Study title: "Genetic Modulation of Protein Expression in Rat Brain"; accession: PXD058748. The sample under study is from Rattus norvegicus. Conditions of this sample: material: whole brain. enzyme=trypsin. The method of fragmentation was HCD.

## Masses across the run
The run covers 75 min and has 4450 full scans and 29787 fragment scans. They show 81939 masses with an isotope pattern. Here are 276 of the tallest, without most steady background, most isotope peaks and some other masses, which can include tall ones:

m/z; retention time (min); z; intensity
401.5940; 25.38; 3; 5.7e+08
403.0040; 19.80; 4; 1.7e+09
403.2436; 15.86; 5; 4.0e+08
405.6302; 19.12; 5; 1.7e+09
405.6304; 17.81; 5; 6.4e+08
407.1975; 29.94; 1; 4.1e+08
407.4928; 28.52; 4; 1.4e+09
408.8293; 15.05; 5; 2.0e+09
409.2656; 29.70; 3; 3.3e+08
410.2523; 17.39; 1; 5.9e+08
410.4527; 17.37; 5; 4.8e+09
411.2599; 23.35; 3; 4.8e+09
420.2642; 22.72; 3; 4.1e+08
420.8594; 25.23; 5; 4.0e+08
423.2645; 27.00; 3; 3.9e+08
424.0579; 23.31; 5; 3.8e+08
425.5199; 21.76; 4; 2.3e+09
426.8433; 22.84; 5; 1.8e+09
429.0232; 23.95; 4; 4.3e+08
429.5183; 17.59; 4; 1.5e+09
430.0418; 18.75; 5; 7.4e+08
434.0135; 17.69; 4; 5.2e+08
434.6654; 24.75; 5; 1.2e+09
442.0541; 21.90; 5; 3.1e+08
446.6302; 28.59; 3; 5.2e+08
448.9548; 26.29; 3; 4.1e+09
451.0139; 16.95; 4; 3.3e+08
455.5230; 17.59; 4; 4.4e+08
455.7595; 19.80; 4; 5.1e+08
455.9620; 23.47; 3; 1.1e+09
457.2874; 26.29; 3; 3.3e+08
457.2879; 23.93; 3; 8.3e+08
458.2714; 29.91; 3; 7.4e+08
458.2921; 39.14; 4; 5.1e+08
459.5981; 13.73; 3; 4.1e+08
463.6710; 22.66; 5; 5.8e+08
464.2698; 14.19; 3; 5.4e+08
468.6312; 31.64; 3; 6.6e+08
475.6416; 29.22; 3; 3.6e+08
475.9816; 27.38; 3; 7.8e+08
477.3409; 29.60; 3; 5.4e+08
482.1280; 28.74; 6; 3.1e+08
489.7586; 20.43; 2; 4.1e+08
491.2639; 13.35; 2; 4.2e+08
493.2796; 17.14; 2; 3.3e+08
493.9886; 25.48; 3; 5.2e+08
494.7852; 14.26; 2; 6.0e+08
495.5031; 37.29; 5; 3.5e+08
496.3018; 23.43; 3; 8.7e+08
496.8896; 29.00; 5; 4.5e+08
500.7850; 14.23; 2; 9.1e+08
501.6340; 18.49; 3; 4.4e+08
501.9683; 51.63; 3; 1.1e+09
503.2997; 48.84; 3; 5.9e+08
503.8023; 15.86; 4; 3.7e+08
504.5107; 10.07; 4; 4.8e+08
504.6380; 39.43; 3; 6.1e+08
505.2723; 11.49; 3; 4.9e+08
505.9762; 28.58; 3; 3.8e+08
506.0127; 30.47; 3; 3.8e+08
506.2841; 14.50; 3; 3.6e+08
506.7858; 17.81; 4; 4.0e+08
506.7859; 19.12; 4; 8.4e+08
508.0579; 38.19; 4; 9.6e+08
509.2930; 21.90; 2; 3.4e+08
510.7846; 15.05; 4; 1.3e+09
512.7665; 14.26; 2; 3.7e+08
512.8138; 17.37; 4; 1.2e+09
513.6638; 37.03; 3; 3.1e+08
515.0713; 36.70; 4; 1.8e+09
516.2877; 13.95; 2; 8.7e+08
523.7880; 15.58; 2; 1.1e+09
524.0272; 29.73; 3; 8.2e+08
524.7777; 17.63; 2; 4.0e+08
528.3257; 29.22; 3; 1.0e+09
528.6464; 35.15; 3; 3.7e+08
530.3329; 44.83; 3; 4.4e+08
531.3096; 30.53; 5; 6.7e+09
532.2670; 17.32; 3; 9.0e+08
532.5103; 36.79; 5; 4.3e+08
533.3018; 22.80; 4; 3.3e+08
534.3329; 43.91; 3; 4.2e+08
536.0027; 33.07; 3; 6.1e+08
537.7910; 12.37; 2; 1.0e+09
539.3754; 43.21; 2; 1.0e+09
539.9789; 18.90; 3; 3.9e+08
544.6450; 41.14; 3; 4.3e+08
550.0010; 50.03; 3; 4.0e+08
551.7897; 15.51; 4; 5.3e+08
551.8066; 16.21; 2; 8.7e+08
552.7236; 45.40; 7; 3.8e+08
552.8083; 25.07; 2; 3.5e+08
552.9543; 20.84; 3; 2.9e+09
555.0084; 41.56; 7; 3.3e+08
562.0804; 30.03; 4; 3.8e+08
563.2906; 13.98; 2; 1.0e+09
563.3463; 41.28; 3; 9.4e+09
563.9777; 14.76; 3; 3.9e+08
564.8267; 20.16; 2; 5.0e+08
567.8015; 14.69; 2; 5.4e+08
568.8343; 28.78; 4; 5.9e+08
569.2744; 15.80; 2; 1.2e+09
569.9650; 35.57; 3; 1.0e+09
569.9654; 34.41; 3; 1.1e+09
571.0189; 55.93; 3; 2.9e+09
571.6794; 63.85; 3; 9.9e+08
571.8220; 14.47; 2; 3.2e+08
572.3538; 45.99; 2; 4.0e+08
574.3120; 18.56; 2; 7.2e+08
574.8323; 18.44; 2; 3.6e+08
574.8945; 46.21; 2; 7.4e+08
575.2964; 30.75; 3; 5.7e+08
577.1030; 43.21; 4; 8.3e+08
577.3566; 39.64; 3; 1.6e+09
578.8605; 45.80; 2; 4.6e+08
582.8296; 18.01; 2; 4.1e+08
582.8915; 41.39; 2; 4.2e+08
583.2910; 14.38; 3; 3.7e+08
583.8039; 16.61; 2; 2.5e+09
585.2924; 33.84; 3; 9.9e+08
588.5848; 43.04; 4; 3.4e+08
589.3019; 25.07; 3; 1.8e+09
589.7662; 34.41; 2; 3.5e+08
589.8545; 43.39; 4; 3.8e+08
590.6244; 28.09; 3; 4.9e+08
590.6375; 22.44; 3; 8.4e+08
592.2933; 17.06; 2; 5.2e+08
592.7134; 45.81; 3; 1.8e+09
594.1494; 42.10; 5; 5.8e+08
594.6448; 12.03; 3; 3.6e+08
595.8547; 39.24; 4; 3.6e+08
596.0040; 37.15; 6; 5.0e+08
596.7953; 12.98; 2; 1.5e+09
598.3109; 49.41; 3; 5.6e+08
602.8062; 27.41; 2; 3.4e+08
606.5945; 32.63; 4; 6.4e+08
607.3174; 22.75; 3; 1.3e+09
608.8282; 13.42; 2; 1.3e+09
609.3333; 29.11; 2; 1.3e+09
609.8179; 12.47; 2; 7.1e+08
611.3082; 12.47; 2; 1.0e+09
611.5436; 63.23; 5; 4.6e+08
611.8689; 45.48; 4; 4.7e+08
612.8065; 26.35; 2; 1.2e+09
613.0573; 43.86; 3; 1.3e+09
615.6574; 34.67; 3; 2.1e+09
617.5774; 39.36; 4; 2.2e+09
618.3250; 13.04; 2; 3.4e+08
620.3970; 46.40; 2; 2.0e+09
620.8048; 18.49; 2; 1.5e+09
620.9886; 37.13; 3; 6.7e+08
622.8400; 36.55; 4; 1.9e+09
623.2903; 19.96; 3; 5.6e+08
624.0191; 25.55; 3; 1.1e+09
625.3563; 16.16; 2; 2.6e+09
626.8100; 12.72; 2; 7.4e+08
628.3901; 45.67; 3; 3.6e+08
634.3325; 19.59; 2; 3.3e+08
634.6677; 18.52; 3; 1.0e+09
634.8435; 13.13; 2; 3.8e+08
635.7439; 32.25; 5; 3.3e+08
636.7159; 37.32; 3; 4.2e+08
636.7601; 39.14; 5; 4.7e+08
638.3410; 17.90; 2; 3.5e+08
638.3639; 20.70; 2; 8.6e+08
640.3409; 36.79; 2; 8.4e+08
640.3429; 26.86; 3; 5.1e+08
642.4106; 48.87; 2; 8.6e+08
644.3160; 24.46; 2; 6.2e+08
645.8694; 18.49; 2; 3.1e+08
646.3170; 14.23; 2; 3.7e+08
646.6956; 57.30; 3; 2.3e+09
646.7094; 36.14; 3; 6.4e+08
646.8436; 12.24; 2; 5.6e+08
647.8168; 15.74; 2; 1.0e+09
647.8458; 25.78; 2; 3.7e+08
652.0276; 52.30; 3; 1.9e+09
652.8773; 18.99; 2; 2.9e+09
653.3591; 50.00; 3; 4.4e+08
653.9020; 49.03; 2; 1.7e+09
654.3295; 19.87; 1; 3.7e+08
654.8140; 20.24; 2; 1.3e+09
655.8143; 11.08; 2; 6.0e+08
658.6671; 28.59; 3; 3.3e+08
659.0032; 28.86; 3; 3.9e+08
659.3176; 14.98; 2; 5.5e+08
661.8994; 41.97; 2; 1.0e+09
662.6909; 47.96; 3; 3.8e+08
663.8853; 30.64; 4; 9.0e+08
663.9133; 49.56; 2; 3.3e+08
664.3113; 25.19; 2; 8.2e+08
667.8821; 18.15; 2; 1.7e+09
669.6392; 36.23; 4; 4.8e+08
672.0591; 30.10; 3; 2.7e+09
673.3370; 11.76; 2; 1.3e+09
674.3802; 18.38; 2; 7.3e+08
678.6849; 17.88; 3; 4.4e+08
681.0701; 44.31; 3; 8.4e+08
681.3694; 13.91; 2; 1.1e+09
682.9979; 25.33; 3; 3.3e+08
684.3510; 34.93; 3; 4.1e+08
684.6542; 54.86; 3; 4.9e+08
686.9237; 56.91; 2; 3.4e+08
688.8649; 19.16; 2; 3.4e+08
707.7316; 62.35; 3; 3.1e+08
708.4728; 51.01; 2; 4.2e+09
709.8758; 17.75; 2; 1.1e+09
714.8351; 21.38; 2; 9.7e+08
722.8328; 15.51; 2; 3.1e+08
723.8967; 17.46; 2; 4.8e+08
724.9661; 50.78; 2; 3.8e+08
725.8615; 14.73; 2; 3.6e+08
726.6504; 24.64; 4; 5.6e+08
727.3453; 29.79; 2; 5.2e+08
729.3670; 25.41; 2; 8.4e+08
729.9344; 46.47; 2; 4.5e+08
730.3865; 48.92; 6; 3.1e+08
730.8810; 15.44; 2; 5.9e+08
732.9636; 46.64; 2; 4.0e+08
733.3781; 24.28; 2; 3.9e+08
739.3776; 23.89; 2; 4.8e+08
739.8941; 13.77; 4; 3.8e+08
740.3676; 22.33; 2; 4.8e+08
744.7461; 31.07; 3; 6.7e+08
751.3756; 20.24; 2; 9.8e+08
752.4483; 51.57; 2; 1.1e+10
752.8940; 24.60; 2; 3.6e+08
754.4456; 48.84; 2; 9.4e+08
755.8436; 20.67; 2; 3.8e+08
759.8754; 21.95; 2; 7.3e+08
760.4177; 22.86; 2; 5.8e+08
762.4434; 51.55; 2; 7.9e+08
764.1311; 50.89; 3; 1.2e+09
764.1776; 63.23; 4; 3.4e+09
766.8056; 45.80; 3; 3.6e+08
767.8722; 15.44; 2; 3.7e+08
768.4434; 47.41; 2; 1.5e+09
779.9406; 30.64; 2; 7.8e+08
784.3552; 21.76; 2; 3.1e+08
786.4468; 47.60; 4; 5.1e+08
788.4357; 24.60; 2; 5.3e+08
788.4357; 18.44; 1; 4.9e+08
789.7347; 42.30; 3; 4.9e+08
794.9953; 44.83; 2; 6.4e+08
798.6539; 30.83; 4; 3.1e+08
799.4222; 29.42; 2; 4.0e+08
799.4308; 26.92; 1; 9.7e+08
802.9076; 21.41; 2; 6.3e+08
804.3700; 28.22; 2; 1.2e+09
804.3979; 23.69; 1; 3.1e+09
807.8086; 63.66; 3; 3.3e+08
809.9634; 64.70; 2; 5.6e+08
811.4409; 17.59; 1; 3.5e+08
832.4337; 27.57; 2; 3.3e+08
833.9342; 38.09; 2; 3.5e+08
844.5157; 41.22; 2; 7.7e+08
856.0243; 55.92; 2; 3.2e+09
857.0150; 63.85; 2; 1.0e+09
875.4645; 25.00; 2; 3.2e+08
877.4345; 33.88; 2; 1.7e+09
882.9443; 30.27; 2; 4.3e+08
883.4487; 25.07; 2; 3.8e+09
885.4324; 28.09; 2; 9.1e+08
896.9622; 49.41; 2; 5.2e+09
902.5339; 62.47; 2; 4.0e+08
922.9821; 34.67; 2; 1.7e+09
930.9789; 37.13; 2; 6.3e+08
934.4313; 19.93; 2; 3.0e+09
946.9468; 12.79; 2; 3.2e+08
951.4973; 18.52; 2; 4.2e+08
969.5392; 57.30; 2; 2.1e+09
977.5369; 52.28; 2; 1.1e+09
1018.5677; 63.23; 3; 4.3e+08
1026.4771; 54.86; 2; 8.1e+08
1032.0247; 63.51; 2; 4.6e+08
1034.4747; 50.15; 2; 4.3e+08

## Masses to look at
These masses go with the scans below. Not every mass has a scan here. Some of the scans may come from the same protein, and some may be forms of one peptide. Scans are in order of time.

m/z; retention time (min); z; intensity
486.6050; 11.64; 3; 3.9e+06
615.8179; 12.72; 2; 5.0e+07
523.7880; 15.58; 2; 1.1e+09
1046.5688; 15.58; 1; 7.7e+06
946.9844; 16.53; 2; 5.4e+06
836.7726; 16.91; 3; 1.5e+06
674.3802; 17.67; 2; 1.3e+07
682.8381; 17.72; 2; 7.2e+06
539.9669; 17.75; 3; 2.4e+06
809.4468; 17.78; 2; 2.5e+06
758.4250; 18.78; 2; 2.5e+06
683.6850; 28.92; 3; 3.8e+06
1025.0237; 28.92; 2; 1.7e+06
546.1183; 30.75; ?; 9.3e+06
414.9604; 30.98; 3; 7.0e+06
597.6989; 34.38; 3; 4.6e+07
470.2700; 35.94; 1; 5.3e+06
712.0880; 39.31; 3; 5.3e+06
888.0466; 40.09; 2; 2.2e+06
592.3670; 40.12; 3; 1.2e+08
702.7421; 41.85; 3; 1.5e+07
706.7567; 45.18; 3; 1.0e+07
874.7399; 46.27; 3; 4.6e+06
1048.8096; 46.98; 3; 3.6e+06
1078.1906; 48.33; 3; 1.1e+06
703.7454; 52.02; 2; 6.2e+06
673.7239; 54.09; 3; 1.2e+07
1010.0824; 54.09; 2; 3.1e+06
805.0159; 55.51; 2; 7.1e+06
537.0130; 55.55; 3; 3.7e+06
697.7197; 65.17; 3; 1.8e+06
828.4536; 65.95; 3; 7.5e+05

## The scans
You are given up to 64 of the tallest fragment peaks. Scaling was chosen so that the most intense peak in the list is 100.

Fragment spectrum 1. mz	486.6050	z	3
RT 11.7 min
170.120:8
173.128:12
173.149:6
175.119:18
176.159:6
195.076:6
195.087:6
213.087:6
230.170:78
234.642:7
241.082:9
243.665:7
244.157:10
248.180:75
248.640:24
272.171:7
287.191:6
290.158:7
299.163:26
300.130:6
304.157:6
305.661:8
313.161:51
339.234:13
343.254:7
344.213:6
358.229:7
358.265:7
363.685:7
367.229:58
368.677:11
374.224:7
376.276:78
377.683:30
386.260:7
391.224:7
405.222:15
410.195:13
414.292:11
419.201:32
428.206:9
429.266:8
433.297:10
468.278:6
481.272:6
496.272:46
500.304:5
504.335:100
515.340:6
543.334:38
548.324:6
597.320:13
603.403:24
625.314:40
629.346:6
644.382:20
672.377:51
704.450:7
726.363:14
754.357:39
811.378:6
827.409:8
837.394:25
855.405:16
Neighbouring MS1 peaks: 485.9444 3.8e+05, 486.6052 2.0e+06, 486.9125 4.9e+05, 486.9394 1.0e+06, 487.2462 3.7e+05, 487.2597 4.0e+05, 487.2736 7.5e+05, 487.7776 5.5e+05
Matched peaks:
y1 +K(tmt) 376.276
y2 +Q 504.335
y3 +V 603.403
y4 +T 704.450
b1 +(tmt)-H 367.229
b2 +E 496.272
b2^2+ 248.640
b3 +E 625.314
b3^2+ 313.161
b4 +E 754.357
b4^2+ 377.683
b5 +T 855.405
b5^2+ 428.206
y1-18 358.265
y2-17^2+ 244.157
y4-17^2+ 344.213
b3-18^2+ 304.157
b4-18^2+ 368.677
b5-18 837.394
b5-18^2+ 419.201
a1 339.234
a2 468.278
a3 597.320
a4 726.363
a5 827.409
tag ion 230.170
Sequence: (tmt)-HEEETVQK(tmt)
Match probability: 99%

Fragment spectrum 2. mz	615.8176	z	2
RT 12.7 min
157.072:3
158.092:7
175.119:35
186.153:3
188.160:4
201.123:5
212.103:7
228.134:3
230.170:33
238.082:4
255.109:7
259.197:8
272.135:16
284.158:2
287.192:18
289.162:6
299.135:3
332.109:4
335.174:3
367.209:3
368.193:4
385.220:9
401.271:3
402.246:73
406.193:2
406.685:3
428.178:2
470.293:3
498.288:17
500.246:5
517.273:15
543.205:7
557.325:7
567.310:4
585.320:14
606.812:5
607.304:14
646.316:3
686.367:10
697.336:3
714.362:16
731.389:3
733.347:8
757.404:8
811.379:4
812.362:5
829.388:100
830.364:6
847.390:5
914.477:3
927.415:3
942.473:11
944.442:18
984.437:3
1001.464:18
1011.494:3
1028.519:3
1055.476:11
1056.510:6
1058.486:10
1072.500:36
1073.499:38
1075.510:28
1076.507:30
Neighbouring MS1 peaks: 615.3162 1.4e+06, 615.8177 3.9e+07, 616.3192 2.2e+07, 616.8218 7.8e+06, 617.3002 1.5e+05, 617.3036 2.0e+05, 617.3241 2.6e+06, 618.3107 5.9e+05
Matched peaks:
y1 +R 175.119
y2 +N 289.162
y3 +L 402.246
y4 +D 517.273
y5 +E 646.316
y6 +S 733.347
y7 +N 847.390
y8 +P 944.442
b1 +(tmt)-G 287.192
b3 +PN 498.288
b4 +S 585.320
b5 +E 714.362
b6 +D 829.388
b7 +L 942.473
b8 +N 1056.510
y1-17 158.092
y2-17 272.135
y3-17 385.220
y4-17 500.246
y7-17 830.364
y8-17 927.415
b4-18 567.310
b5-17 697.336
b6-18 811.379
b6-17 812.362
a1 259.197
a3 470.293
a4 557.325
a5 686.367
a7 914.477
a8 1028.519
prec-18^2+ 606.812
prec-17^2+ 607.304
int PN 212.103
int LN 228.134
int PNS 299.135
int SED 332.109
int PNSE 428.178
int PNSED 543.205
tag ion 230.170
Sequence: (tmt)-GPNSEDLNR
Match probability: 99%

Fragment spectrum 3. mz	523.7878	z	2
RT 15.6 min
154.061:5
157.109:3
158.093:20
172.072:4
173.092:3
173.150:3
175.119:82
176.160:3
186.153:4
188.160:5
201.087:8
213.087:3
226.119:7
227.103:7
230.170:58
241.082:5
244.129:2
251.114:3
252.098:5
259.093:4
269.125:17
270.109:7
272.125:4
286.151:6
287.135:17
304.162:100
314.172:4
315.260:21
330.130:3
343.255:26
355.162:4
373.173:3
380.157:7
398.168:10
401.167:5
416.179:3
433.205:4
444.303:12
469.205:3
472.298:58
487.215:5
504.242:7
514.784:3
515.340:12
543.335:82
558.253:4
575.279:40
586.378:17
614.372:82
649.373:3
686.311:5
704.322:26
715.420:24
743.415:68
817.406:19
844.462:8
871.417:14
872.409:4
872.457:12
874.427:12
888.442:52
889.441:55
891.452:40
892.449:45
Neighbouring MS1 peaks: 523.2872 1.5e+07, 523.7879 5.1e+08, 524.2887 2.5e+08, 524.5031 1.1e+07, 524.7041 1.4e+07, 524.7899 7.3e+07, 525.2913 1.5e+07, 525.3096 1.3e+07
Matched peaks:
y1 +R 175.119
y2 +E 304.162
y3 +E 433.205
y4 +A 504.242
y5 +A 575.279
y6 +E 704.322
b1 +(tmt)-L 343.255
b2 +E 472.298
b3 +A 543.335
b4 +A 614.372
b5 +E 743.415
b6 +E 872.457
y1-18 157.109
y1-17 158.093
y2-18 286.151
y2-17 287.135
y3-17 416.179
y4-17 487.215
y5-17 558.253
y6-18 686.311
a1 315.260
a2 444.303
a3 515.340
a4 586.378
a5 715.420
a6 844.462
prec-18^2+ 514.784
int EA-28 173.092
int EA 201.087
int EE-18 241.082
int EE 259.093
int EAA 272.125
int AEE 330.130
int EAAE 401.167
tag ion 230.170
Sequence: (tmt)-LEAAEER
Match probability: 99%

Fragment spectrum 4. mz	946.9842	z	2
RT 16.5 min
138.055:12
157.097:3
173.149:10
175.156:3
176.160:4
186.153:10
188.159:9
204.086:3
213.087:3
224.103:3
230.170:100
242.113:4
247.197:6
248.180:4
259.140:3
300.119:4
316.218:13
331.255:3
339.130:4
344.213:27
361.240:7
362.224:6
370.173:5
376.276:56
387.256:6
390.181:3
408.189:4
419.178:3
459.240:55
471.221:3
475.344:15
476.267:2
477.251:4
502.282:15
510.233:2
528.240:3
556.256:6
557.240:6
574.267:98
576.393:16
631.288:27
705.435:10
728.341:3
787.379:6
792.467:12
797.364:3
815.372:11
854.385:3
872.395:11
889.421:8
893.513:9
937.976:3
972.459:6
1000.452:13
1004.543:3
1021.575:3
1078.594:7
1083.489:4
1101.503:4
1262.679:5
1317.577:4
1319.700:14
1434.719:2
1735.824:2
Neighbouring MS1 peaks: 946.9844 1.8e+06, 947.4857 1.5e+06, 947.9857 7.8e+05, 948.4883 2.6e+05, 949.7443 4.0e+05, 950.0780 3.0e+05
Matched peaks:
y1 +K(tmt) 376.276
y2 +V 475.344
y3 +T 576.393
y4 +E 705.435
y5 +S 792.467
y6 +T 893.513
y7 +Q 1021.575
y8 +G 1078.594
y10 +PS 1262.679
y11 +G 1319.700
y12 +D 1434.719
b1 +(tmt)-N 344.213
b2 +D 459.240
b3 +D 574.267
b4 +G 631.288
b5 +P 728.341
b6 +S 815.372
b7 +G 872.395
b8 +Q 1000.452
b9 +T 1101.503
b11 +SE 1317.577
y7-17 1004.543
y7-18^2+ 502.282
b3-18 556.256
b3-17 557.240
b6-18 797.364
b7-18 854.385
b9-18 1083.489
a1 316.218
a6 787.379
a8 972.459
prec-18^2+ 937.976
int GPS-18 224.103
int GPS 242.113
int PSGQ 370.173
int TSET 419.178
int PSGQT 471.221
tag ion 230.170
Sequence: (tmt)-NDDGPSGQTSETVK(tmt)
Match probability: 99%

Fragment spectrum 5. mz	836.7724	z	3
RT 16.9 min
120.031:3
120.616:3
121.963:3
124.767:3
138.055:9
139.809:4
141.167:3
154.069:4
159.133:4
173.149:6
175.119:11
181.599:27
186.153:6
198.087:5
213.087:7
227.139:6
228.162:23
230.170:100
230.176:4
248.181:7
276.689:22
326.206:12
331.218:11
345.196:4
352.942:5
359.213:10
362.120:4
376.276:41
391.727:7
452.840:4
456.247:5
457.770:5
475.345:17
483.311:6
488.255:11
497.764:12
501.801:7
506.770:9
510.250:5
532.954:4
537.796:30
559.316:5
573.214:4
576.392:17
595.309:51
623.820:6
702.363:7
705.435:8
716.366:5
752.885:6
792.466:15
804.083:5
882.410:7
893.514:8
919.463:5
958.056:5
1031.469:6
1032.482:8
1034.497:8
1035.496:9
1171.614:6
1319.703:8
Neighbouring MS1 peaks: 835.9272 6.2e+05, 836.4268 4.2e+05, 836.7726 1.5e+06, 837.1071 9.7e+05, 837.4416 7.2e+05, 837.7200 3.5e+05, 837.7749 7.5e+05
Relative to scan 4, this peptide measures about 615.34 Da heavier. Shared peaks include scan 4's y1, y2, y3, y4, y5, y6 and y11.
Matched peaks:
y1 +K(tmt) 376.276
y2 +V 475.345
y3 +T 576.392
y4 +E 705.435
y5 +S 792.466
y6 +T 893.514
y11 1319.703
b1 +(tmt)-E 359.213
b2 +E 488.255
b5^2+ +K(tmt)ND 537.796
b6^2+ +D 595.309
b7^2+ +G 623.820
a1 331.218
int K(tmt)NDD 702.363
tag ion 230.170
Sequence: (tmt)-EEK(tmt)NDDGPSGQTSETVK(tmt)
Match probability: 99%

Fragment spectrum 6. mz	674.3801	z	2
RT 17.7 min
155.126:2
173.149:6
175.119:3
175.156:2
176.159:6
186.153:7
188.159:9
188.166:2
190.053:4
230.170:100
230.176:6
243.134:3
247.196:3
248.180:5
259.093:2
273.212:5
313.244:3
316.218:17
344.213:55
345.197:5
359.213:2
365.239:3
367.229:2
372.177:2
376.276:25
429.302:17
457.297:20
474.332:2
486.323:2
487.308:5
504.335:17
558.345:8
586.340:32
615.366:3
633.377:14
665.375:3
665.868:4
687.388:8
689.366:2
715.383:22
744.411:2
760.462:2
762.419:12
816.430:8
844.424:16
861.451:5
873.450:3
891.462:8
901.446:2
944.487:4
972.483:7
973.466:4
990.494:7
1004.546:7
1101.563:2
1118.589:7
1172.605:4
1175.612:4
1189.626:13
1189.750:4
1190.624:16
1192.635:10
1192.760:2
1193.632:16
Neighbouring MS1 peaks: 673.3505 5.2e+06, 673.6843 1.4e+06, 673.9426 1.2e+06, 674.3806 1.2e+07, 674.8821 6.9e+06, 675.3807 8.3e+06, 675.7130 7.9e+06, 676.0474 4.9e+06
Matched peaks:
y1 +K(tmt) 376.276
y2 +Q 504.335
y3 +E 633.377
y4 +E 762.419
y5 +E 891.462
y6 +L 1004.546
b1 +(tmt)-N 344.213
b2 +L 457.297
b3 +E 586.340
b4 +E 715.383
b5 +E 844.424
b6 +Q 972.483
y2-18 486.323
y2-17 487.308
y3-18 615.366
y4-18 744.411
y5-18 873.450
a1 316.218
a2 429.302
a3 558.345
a4 687.388
a5 816.430
a6 944.487
prec-18^2+ 665.375
prec-17^2+ 665.868
int LE 243.134
int EE 259.093
int LEE 372.177
tag ion 230.170
Sequence: (tmt)-NLEEEQK(tmt)
Match probability: 99%

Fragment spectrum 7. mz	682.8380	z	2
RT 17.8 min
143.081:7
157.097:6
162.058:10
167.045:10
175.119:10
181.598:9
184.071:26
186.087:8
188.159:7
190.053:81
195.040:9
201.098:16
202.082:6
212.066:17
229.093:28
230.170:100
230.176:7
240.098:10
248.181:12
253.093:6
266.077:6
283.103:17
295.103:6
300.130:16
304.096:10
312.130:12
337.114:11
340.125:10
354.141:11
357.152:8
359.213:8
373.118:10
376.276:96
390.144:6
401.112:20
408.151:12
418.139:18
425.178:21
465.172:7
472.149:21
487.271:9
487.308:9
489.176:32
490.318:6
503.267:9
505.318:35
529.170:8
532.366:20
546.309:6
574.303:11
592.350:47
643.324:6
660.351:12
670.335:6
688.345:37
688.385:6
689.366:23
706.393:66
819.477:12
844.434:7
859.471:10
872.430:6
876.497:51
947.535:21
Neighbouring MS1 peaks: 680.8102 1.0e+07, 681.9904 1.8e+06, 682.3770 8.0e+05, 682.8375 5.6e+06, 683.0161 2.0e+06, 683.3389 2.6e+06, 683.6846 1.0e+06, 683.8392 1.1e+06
Matched peaks:
y1 +K(tmt) 376.276
y2 +E 505.318
y3 +S 592.350
y4 +N 706.393
y5 +L 819.477
y6 +G 876.497
y7 +A 947.535
b1 +(ac)-M(ox) 190.053
b2 +N 304.096
b3 +N 418.139
b4 +A 489.176
y2-18 487.308
y4-18 688.385
y4-17 689.366
y6-17 859.471
b2-64 240.098
b3-64 354.141
b3-17 401.112
b4-64 425.178
b4-17 472.149
b5-17 529.170
a1 162.058
a3 390.144
int NS-18 184.071
int NA 186.087
int NN-28 201.098
int NS 202.082
int NN 229.093
int NNA 300.130
int NNAG 357.152
tag ion 230.170
Sequence: (ac)-M(ox)NNAGLNSEK(tmt)
Match probability: 99%

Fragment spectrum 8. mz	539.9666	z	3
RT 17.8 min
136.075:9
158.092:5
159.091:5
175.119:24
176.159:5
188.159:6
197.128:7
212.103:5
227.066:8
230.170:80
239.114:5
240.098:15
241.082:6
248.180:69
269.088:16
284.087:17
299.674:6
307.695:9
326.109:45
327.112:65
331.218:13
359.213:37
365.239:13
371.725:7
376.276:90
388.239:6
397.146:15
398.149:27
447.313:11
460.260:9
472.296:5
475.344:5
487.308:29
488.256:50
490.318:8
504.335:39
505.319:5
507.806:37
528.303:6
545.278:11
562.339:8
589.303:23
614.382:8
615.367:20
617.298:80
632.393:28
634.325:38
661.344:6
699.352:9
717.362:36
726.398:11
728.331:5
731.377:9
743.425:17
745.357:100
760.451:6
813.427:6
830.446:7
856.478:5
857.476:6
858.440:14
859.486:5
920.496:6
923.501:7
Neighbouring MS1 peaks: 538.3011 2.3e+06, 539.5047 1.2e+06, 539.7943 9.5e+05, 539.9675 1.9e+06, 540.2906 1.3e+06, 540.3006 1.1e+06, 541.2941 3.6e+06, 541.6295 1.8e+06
Matched peaks:
y1 +K(tmt) 376.276
y2 +Q 504.335
y3 +Q 632.393
y4 +Q 760.451
b1 +(tmt)-E 359.213
b2 +E 488.256
b3 +E 617.298
b4 +Q 745.357
b5 +L 858.440
y2-17 487.308
y3-18 614.382
y3-17 615.367
y4-17 743.425
b4-17 728.331
a1 331.218
a2 460.260
a3 589.303
a4 717.362
a5 830.446
tag ion 230.170
Sequence: (tmt)-EEEQLQQQK(tmt)
Match probability: 99%

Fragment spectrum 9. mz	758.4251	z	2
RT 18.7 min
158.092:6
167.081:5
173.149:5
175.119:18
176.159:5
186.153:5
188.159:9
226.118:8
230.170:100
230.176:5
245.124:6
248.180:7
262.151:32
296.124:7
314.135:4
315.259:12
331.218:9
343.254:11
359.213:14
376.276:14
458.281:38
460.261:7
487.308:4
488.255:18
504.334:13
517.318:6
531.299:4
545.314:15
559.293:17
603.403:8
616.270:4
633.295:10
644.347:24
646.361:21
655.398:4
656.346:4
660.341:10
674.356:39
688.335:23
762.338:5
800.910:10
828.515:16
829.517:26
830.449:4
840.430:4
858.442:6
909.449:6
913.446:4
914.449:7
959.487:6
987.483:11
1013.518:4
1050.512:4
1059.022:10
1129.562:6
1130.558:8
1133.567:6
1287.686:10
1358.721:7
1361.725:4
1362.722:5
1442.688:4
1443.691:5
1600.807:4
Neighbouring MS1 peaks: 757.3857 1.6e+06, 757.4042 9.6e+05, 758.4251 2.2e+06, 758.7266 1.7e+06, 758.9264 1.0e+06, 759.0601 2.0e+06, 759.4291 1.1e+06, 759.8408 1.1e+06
Matched peaks:
y1 +K(tmt) 376.276
y2 +Q 504.334
y3 +V 603.403
y5 +PQ 828.515
b1 +(tmt)-E 359.213
b2 +E 488.255
b3 +A 559.293
b4 +E 688.335
b6 +PQ 913.446
y2-17 487.308
a1 331.218
a2 460.261
a3 531.299
a4 660.341
tag ion 230.170
Sequence: (tmt)-EEAEPQVQK(tmt)
Match probability: 99%

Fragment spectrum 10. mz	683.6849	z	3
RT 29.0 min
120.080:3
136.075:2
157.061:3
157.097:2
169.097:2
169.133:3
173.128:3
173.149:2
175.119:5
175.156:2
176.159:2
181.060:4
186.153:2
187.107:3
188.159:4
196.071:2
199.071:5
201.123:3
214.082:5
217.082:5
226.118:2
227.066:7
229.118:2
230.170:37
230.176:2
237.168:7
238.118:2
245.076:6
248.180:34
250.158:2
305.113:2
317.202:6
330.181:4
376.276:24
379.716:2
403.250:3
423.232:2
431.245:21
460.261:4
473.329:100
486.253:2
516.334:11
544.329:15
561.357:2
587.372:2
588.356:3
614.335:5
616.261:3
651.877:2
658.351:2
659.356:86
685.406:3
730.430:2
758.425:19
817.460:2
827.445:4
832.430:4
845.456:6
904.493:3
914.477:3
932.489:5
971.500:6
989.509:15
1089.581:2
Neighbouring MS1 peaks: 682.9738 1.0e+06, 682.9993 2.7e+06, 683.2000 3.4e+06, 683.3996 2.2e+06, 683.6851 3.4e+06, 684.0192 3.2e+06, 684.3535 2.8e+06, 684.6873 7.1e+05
Matched peaks:
y1 +K(tmt) 376.276
y2 +P 473.329
y2^2+ 237.168
y3 +D 588.356
y5 +DE 832.430
b1 +(tmt)-S 317.202
b2 +N 431.245
b3 +I 544.329
b4 +D 659.356
b5 +V 758.425
b6 +S 845.456
b7 +S 932.489
b8 +G 989.509
b6-18 827.445
b7-18 914.477
b8-18 971.500
a2 403.250
a3 516.334
a5 730.430
a6 817.460
a7 904.493
int GV 157.097
int VS-18 169.097
int VS 187.107
int ID-28 201.123
int ED-28 217.082
int ED-18 227.066
int ID 229.118
int ED 245.076
tag ion 230.170
Sequence: (tmt)-SNIDVSSGVEDEDPK(tmt)
Match probability: 99%

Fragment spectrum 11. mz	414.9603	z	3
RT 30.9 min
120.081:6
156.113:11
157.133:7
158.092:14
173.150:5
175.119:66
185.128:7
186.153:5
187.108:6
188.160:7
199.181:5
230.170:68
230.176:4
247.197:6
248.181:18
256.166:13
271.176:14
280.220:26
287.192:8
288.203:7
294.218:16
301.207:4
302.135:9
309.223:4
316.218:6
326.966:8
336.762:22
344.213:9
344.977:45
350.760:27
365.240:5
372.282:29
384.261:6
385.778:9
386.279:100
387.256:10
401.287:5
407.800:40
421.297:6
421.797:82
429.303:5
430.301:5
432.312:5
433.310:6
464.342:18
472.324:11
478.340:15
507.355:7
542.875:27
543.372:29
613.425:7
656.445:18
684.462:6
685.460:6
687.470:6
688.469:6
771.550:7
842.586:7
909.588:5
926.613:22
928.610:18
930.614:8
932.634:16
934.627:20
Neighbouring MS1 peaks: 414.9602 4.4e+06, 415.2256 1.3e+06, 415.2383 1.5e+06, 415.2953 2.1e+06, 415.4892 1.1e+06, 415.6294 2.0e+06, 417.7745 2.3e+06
Matched peaks:
y1 +R 175.119
y2 +L 288.203
y3 +L 401.287
y4 +A 472.324
y6 +LA 656.445
b1^2+ +(tmt)-K(tmt) 294.218
b2^2+ +L 350.760
b3 +A 771.550
b3^2+ 386.279
b4 +A 842.586
b4^2+ 421.797
b5^2+ +L 478.340
y1-17 158.092
y2-17 271.176
y3-17 384.261
int LA-28 157.133
int LA 185.128
int LAA 256.166
tag ion 230.170
Sequence: (tmt)-K(tmt)LAALLR
Match probability: 85%
Competing matches: (tmt)-K(tmt)LAAILR 10%
These differ only by I and L, which have the same mass.

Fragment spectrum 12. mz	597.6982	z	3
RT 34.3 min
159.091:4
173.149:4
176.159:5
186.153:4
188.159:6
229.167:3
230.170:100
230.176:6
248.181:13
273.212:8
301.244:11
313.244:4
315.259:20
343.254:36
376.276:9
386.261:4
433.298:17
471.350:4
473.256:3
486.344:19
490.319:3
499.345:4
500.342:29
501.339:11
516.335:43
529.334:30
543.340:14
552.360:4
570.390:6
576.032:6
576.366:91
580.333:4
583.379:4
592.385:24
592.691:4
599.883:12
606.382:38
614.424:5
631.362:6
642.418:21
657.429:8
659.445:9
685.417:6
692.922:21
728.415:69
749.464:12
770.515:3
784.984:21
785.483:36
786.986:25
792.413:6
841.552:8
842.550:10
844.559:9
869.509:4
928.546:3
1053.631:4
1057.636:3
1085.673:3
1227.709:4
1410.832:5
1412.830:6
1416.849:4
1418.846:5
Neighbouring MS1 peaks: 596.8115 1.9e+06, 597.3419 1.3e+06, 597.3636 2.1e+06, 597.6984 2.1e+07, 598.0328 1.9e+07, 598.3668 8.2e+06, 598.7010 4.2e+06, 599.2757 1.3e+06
Matched peaks:
y1 +K(tmt) 376.276
y2 +G 433.298
y3 +M(ox) 580.333
y5 +PD 792.413
b1 +(tmt)-L 343.254
b2 +W 529.334
b3 +L 642.418
b4^2+ +K(tmt) 500.342
b6^2+ +PD 606.382
y3-64 516.335
y4-64 631.362
y5-64 728.415
y6-64 1085.673
a1 315.259
a2 501.339
a3 614.424
prec-64^3+ 576.366
int WLK(tmt) 657.429
immonium W 159.091
tag ion 230.170
Sequence: (tmt)-LWLK(tmt)PDM(ox)GK(tmt)
Match probability: 99%

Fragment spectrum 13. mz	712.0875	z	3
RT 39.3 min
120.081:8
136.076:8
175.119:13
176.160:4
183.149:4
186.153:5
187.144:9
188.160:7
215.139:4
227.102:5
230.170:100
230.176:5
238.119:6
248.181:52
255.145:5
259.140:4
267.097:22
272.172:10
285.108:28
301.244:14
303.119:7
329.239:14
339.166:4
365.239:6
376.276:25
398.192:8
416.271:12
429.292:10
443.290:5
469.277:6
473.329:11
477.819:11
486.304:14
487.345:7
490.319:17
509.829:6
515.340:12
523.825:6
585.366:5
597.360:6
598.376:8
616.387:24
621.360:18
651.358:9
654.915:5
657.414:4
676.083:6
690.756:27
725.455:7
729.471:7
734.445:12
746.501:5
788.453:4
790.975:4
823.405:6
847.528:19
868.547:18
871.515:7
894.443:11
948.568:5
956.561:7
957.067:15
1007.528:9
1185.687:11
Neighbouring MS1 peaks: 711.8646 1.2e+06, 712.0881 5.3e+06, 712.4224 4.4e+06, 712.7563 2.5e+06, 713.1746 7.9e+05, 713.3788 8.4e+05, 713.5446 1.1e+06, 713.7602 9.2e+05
Matched peaks:
y1 +K(tmt) 376.276
y2 +N 490.319
y3 +M 621.360
y4 +L 734.445
y5 +L 847.528
y6 +T 948.568
b1 +(tmt)-V 329.239
b2 +S 416.271
b3 +V 515.340
b4 +T 616.387
b5 +I 729.471
b6^2+ +R 443.290
y9-64 1185.687
b4-18 598.376
b6-17 868.547
a1 301.244
a3 487.345
prec-64^3+ 690.756
tag ion 230.170
Sequence: (tmt)-VSVTIRPGM(ox)TLLMNK(tmt)
Match probability: 98%

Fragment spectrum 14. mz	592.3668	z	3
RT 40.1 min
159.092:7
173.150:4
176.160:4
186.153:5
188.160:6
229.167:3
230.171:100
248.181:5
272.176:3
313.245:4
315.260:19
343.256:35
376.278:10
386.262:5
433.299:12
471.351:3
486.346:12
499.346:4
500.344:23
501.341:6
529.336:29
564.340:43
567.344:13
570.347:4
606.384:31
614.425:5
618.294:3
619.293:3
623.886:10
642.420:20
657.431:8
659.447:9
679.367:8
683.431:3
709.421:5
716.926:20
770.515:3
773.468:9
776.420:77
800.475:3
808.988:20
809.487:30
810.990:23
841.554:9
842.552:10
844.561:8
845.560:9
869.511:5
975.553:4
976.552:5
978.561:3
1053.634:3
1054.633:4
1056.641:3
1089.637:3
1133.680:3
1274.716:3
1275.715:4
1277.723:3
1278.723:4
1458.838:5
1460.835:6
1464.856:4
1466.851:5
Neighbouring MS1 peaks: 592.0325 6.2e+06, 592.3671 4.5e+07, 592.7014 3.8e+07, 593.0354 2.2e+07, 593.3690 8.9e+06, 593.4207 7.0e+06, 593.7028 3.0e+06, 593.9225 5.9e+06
Against scan 12, this peptide measures about 15.99 Da lighter. Shared peaks include that scan's b1, b2, b3, b4^2+, b6^2+, y1 and y2. Moved by the same mass: scan 12's y3 to 564.340, y5 to 776.420.
Matched peaks:
y1 +K(tmt) 376.278
y2 +G 433.299
y3 +M 564.340
y4 +D 679.367
y5 +P 776.420
y6 +K(tmt) 1133.680
y6^2+ 567.344
y7^2+ +L 623.886
y8^2+ +W 716.926
b1 +(tmt)-L 343.256
b2 +W 529.336
b3 +L 642.420
b4^2+ +K(tmt) 500.344
b6^2+ +PD 606.384
a1 315.260
a2 501.341
a3 614.425
int LK(tmt) 471.351
int K(tmt)PD 570.347
int WLK(tmt) 657.431
int LK(tmt)PD 683.431
immonium W 159.092
tag ion 230.171
Sequence: (tmt)-LWLK(tmt)PDMGK(tmt)
Match probability: 99%

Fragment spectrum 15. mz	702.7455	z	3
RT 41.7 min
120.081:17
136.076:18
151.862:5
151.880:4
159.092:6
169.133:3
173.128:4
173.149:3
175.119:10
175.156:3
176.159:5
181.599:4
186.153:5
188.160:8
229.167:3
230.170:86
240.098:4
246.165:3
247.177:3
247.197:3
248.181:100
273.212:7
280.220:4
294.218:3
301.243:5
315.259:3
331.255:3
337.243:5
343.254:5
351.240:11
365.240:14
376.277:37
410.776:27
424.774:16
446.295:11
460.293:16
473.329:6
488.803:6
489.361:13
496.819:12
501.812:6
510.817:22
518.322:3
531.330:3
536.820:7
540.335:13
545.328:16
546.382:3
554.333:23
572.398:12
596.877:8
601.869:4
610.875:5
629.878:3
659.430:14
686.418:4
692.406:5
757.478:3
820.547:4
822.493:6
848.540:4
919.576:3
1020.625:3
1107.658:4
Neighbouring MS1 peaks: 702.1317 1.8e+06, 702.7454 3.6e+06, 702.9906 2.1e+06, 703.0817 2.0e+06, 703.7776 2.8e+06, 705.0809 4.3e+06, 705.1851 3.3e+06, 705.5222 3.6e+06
Matched peaks:
y1 +K(tmt) 376.277
y2 +I 489.361
b1^2+ +(tmt)-K(tmt) 294.218
b2^2+ +N 351.240
b3 +F 848.540
b3^2+ 424.774
b4 +A 919.576
b4^2+ 460.293
b5 +T 1020.625
b5^2+ 510.817
b6 +S 1107.658
b6^2+ 554.333
b7^2+ +L 610.875
b8^2+ +Y 692.406
y3-64 572.398
y4-64 659.430
y5-64 822.493
b5-18^2+ 501.812
b6-18^2+ 545.328
b7-18^2+ 601.869
a3 820.547
immonium F 120.081
immonium Y 136.076
tag ion 230.170
Sequence: (tmt)-K(tmt)NFATSLYSM(ox)IK(tmt)
Match probability: 99%

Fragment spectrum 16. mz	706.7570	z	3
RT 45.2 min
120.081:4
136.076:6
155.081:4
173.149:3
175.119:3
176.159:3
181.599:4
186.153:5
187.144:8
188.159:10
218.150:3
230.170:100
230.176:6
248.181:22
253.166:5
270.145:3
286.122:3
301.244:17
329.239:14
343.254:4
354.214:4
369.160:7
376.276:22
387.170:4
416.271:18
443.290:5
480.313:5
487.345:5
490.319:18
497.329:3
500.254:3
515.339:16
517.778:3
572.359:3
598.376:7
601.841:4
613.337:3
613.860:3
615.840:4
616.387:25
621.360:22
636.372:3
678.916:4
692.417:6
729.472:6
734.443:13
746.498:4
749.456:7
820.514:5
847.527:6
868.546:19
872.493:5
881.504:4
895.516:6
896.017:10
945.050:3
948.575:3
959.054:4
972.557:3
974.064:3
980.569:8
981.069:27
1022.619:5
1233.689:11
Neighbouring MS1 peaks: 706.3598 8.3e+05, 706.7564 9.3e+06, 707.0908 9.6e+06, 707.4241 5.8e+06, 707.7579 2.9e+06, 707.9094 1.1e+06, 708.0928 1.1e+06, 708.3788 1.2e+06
Against scan 13, this peptide measures about 15.99 Da lighter. The peaks in common include that scan's b5, b6^2+, y1, y2, y3, y4, y5 and y6.
Matched peaks:
y1 +K(tmt) 376.276
y2 +N 490.319
y3 +M 621.360
y4 +L 734.443
y5 +L 847.527
y6 +T 948.575
y9 +PGM 1233.689
y14^2+ 895.516
b1 +(tmt)-V 329.239
b2 +S 416.271
b3 +V 515.339
b4 +T 616.387
b5 +I 729.472
b6^2+ +R 443.290
b10^2+ 636.372
b12^2+ +LL 749.456
b3-18 497.329
b4-18 598.376
b6-17 868.546
b8-17 1022.619
a1 301.244
a3 487.345
int PG 155.081
int PGM 286.122
int PGMT 387.170
int PGMTL 500.254
int PGMTLL 613.337
tag ion 230.170
y14^2+ M+1 896.017
Sequence: (tmt)-VSVTIRPGMTLLMNK(tmt)
Match probability: 99%

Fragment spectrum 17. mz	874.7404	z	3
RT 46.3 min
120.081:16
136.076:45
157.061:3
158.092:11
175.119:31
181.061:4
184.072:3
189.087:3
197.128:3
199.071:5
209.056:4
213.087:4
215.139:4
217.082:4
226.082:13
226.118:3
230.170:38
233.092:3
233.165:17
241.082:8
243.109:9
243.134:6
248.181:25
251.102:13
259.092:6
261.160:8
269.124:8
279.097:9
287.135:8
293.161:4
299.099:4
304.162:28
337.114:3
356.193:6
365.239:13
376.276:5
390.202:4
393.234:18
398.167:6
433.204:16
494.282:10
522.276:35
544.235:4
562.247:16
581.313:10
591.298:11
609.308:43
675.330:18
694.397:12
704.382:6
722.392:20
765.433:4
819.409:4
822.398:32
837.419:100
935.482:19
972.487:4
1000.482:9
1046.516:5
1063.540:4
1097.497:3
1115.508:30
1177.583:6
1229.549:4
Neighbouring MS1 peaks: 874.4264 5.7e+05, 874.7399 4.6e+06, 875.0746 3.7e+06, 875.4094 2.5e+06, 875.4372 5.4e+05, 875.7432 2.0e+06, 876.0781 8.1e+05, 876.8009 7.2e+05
Matched peaks:
y1 +R 175.119
y2 +E 304.162
y3 +E 433.204
y4 +E 562.247
y5 +L 675.330
y6 +F 822.398
y7 +L 935.482
y8 +Q 1063.540
y9 +N 1177.583
b1 +(tmt)-Y 393.234
b2 +E 522.276
b3 +S 609.308
b4 +L 722.392
b5 +D 837.419
b6 +Y 1000.482
b7 +D 1115.508
b8 +N 1229.549
y1-17 158.092
y2-17 287.135
y4-18 544.235
y8-17 1046.516
b3-18 591.298
b4-18 704.382
b5-18 819.409
b7-18 1097.497
a1 365.239
a2 494.282
a3 581.313
a4 694.397
a6 972.487
int ES-28 189.087
int ES-18 199.071
int LE-28 215.139
int ES 217.082
int LF-28 233.165
int EE-18 241.082
int NQ 243.109
int LE 243.134
int DY-28 251.102
int EE 259.092
int LF 261.160
int DY 279.097
int NQL 356.193
int FLE 390.202
immonium F 120.081
immonium Y 136.076
tag ion 230.170
Sequence: (tmt)-YESLDYDNSENQLFLEEER
Match probability: 99%

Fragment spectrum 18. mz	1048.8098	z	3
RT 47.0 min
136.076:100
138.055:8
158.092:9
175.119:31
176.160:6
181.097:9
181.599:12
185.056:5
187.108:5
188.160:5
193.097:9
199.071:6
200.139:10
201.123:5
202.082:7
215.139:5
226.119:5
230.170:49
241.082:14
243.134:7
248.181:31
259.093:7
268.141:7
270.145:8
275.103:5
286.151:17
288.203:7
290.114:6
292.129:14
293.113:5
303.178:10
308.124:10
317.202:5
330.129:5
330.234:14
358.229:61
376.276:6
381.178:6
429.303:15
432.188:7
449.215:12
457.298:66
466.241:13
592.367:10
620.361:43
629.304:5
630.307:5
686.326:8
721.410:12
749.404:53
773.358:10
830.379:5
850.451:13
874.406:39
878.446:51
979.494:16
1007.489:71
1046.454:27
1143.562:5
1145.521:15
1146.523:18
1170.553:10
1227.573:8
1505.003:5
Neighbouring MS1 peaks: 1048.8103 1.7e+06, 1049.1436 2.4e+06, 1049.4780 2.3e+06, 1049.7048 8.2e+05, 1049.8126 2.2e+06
Matched peaks:
y1 +R 175.119
y2 +Q 303.178
y3 +Y 466.241
y4 +Y 629.304
y5 +G 686.326
y6 +S 773.358
y7 +T 874.406
y9 +GD 1046.454
y10 +V 1145.521
b1 +(tmt)-Q 358.229
b2 +V 457.298
b3 +Y 620.361
b4 +E 749.404
b5 +E 878.446
b6 +E 1007.489
b7 +Y 1170.553
b8 +G 1227.573
y1-17 158.092
y2-17 286.151
y3-17 449.215
a1 330.234
a2 429.303
a3 592.367
a4 721.410
a5 850.451
a6 979.494
int SN 202.082
int LE-28 215.139
int EE-18 241.082
int LE 243.134
int EE 259.093
int YE-18 275.103
int YGS-18 290.114
int YQ 292.129
int YE 293.113
int YGS 308.124
int DDV 330.129
immonium Y 136.076
tag ion 230.170
y10 M+1 1146.523
Sequence: (tmt)-QVYEEEYGSNLEDDVVGDTSGYYQR
Match probability: 99%

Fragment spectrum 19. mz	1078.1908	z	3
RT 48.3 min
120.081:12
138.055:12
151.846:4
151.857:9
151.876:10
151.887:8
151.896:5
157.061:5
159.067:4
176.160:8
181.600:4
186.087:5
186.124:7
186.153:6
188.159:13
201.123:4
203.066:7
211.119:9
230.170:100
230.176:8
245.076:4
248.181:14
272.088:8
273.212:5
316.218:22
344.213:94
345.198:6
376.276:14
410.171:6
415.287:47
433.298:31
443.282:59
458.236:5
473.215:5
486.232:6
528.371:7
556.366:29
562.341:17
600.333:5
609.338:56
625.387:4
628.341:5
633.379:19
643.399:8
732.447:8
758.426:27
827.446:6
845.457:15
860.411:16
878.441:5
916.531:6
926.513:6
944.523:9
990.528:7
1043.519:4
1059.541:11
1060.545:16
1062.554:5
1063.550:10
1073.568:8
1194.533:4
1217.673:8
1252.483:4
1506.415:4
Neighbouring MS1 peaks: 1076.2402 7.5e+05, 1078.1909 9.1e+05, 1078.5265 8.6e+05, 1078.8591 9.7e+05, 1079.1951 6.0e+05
Matched peaks:
y1 +K(tmt) 376.276
y2 +G 433.298
y3 +E 562.341
y4 +A 633.379
y5 +V 732.447
y7 +EE 990.528
y9 +AR 1217.673
y9^2+ 609.338
y13^2+ 878.441
b1 +(tmt)-N 344.213
b2 +V 443.282
b3 +L 556.366
b4 +S 643.399
b5 +D 758.426
b6 +S 845.457
b7 +V 944.523
b8 +E 1073.568
y9-18^2+ 600.333
b4-18 625.387
b6-18 827.446
b7-18 926.513
a1 316.218
a2 415.287
a3 528.371
a7 916.531
int LS 201.123
int SD 203.066
int DE 245.076
int FFD 410.171
int AREE 486.232
immonium F 120.081
tag ion 230.170
Sequence: (tmt)-NVLSDSVESSDDEFFDAREEVAEGK(tmt)
Match probability: 99%

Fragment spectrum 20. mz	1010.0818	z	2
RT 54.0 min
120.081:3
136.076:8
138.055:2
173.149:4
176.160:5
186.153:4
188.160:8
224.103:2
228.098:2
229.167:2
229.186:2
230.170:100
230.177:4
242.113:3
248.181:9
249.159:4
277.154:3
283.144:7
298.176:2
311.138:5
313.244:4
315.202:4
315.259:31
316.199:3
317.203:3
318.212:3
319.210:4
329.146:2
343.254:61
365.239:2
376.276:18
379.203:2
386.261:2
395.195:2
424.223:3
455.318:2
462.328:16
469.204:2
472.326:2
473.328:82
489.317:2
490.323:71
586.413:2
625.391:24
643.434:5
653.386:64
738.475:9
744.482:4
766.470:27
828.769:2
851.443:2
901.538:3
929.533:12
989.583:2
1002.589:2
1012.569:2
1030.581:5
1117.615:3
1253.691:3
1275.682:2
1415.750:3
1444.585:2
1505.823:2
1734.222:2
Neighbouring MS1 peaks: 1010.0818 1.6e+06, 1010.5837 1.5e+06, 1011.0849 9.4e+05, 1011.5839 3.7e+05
Matched peaks:
y1 +K(tmt) 376.276
y2 +P 473.328
y3 +L 586.413
y4 +G 643.434
y5 +T 744.482
y8 +SGT 989.583
y10 +YT 1253.691
b1 +(tmt)-L 343.254
b2 +F 490.323
b3 +Y 653.386
b4 +I 766.470
b5 +Y 929.533
b6 +T 1030.581
b7 +S 1117.615
b9 +GT 1275.682
y2-18 455.318
b6-18 1012.569
b11-18 1415.750
a1 315.259
a2 462.328
a3 625.391
a4 738.475
a5 901.538
a6 1002.589
int YI-28 249.159
int YI 277.154
int FY-28 283.144
int FY 311.138
int FYI 424.223
immonium F 120.081
immonium Y 136.076
tag ion 230.170
Sequence: (tmt)-LFYIYTSGTTGLPK(tmt)
Match probability: 99%

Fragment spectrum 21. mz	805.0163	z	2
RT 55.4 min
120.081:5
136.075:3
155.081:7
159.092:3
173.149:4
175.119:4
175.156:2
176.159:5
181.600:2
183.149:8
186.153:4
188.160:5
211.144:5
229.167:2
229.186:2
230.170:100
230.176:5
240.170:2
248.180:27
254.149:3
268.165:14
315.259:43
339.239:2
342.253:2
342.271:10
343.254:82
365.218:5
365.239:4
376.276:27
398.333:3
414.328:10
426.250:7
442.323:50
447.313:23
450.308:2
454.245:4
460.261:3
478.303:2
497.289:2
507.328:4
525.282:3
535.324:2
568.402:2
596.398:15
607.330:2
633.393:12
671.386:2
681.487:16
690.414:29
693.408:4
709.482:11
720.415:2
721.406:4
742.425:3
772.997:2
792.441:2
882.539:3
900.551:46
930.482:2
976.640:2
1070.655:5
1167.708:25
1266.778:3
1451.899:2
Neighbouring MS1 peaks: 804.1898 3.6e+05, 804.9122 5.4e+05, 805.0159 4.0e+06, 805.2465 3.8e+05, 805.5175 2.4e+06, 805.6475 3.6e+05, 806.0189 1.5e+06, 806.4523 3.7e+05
Matched peaks:
y1 +K(tmt) 376.276
y2 +A 447.313
y3 +W 633.393
y4 +G 690.414
y6 +PL 900.551
y8 +GL 1070.655
y9 +P 1167.708
y10 +V 1266.778
b1 +(tmt)-I 343.254
b2 +V 442.323
b4 +PG 596.398
b5 +L 709.482
b8 +PLG 976.640
a1 315.259
a2 414.328
a4 568.402
a5 681.487
int PG 155.081
int LP-28 183.149
int LP 211.144
int VPG 254.149
int PGL 268.165
int PGLP 365.218
int PLGW 454.245
int PGLPL 478.303
int PLGWA 525.282
int PGLPLG 535.324
immonium W 159.092
tag ion 230.170
Sequence: (tmt)-IVPGLPLGWAK(tmt)
Match probability: 99%

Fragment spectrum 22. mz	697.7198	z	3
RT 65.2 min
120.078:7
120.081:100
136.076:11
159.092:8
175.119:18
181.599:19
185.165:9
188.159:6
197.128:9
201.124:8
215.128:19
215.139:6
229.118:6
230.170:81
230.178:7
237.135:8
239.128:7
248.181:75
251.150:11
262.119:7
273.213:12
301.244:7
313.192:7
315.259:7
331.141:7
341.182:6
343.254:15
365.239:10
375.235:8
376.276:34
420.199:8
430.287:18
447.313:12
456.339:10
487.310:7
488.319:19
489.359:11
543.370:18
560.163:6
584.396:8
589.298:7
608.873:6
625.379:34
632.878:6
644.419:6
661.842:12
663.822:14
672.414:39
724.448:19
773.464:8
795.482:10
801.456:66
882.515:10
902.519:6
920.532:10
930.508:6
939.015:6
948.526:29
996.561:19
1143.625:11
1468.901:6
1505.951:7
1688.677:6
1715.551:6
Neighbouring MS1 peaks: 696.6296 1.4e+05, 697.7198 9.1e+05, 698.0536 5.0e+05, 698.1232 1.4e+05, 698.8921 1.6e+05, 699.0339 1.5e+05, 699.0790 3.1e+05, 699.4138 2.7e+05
Matched peaks:
y1 +R 175.119
y3 +LS 375.235
y4 +L 488.319
y5 +H 625.379
y5^2+ 313.192
y6 +V 724.448
y7 +A 795.482
y8 +S 882.515
y9 +N 996.561
y10 +F 1143.625
b1 +(tmt)-L 343.254
b2 +S 430.287
b3 +L 543.370
b4 +E 672.414
b5 +E 801.456
b6 +F 948.526
b6-18 930.508
a1 315.259
a4 644.419
a5 773.464
a6 920.532
int SL 201.124
int VH 237.135
int HL 251.150
int FN 262.119
immonium F 120.081
tag ion 230.170
Sequence: (tmt)-LSLEEFFNSAVHLLSR
Match probability: 99%

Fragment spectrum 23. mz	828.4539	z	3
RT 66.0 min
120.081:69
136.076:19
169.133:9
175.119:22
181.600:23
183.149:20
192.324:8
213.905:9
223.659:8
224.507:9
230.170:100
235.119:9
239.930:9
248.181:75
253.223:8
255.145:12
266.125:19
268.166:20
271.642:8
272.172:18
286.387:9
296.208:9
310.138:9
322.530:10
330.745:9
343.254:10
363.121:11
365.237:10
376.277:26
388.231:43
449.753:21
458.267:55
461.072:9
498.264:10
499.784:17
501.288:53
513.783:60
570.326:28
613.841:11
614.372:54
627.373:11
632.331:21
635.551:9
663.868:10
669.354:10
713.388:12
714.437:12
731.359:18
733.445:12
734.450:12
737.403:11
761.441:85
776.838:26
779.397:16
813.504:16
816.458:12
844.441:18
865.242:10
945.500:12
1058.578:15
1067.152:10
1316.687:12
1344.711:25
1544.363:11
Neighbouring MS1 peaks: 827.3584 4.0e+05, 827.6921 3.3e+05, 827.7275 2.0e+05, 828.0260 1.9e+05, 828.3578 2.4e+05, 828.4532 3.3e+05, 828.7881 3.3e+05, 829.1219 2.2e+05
Matched peaks:
y1 +R 175.119
y4 +AAA 388.231
y8 816.458
y9 +E 945.500
y10 +L 1058.578
y13 +SQA 1344.711
b3 +(tmt)-AAE 501.288
b4 +L 614.372
b5 +F 761.441
b6^2+ +H 449.753
b7^2+ +Q 513.783
b8^2+ +L 570.326
b9^2+ +S 613.841
b11^2+ +QA 713.388
b10-17^2+ 669.354
a5 733.445
immonium F 120.081
tag ion 230.170
Sequence: (tmt)-AAELFHQLSQALEVLTDAAAR
Match probability: 99%

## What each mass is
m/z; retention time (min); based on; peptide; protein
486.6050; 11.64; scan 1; (tmt)-HEEETVQK(tmt); Rab3gap2
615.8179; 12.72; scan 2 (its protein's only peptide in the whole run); (tmt)-GPNSEDLNR; Trappc10 (rests on one peptide)
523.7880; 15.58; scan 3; (tmt)-LEAAEER; Canx (or a close relative)
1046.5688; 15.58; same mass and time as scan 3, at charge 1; (tmt)-LEAAEER; Canx (or a close relative)
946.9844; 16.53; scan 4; (tmt)-NDDGPSGQTSETVK(tmt); Sltm
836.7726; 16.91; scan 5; (tmt)-EEK(tmt)NDDGPSGQTSETVK(tmt); Sltm
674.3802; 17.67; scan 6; (tmt)-NLEEEQK(tmt); Kalrn
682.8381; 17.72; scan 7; (ac)-M(ox)NNAGLNSEK(tmt); Blmh
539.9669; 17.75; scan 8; (tmt)-EEEQLQQQK(tmt); Usp8
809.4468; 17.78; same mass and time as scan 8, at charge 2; (tmt)-EEEQLQQQK(tmt); Usp8
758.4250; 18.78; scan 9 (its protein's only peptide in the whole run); (tmt)-EEAEPQVQK(tmt); Thumpd3 (rests on one peptide)
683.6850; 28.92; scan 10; (tmt)-SNIDVSSGVEDEDPK(tmt); Pitpnm3
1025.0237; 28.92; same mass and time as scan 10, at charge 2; (tmt)-SNIDVSSGVEDEDPK(tmt); Pitpnm3
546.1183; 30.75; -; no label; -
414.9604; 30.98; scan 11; (tmt)-K(tmt)LAALLR; Rab3gap2
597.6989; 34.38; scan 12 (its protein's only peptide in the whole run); (tmt)-LWLK(tmt)PDM(ox)GK(tmt); Rph3a (rests on one peptide)
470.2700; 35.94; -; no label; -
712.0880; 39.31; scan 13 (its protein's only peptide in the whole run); (tmt)-VSVTIRPGM(ox)TLLMNK(tmt); Ddt (rests on one peptide)
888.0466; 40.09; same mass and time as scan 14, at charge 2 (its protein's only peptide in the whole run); (tmt)-LWLK(tmt)PDMGK(tmt); Rph3a (rests on one peptide)
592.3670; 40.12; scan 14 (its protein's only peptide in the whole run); (tmt)-LWLK(tmt)PDMGK(tmt); Rph3a (rests on one peptide)
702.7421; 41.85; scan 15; (tmt)-K(tmt)NFATSLYSM(ox)IK(tmt); Anxa5
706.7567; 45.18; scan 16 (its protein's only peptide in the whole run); (tmt)-VSVTIRPGMTLLMNK(tmt); Ddt (rests on one peptide)
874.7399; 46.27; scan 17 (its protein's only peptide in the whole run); (tmt)-YESLDYDNSENQLFLEEER; Clcn7 (rests on one peptide)
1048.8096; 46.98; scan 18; (tmt)-QVYEEEYGSNLEDDVVGDTSGYYQR; Anxa5
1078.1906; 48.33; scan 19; (tmt)-NVLSDSVESSDDEFFDAREEVAEGK(tmt); Pitpnm3
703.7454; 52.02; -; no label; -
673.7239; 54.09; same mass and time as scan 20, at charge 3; (tmt)-LFYIYTSGTTGLPK(tmt); Slc27a1
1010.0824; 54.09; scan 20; (tmt)-LFYIYTSGTTGLPK(tmt); Slc27a1
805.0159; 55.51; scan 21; (tmt)-IVPGLPLGWAK(tmt); Usp8
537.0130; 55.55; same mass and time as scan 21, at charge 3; (tmt)-IVPGLPLGWAK(tmt); Usp8
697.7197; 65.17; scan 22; (tmt)-LSLEEFFNSAVHLLSR; Kalrn
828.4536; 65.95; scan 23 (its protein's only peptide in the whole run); (tmt)-AAELFHQLSQALEVLTDAAAR; Dnajc17 (rests on one peptide)

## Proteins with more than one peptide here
- Scans 1 and 11: 2 peptides of Rab3 GTPase-activating protein non-catalytic subunit (Rab3gap2, Q5U1Z0). These scans cover residues 354-361 and 557-563 of its 1386 residues.
- Scans 4 and 5: 2 peptides of SAFB-like transcription modulator (Sltm, A0A0G2K904). These scans cover residues 526-542 of its 1034 residues.
- Scans 6 and 22: 2 peptides of Kalirin (Kalrn, P97924). These scans cover residues 170-185 and 1889-1895 of its 2959 residues.
- Scans 8 and 21: 2 peptides of Ubiquitin carboxyl-terminal hydrolase 8 (Usp8, D3ZN39). These scans cover residues 129-137 and 610-620 of its 1081 residues.
- Scans 10 and 19: 2 peptides of Membrane-associated phosphatidylinositol transfer protein 3 (Pitpnm3, M0RDK4). These scans cover residues 22-46 and 321-335 of its 974 residues.
- Scans 15 and 18: 2 peptides of Annexin (Anxa5, A0A8I6AM08). These scans cover residues 221-245 and 384-395 of its 415 residues.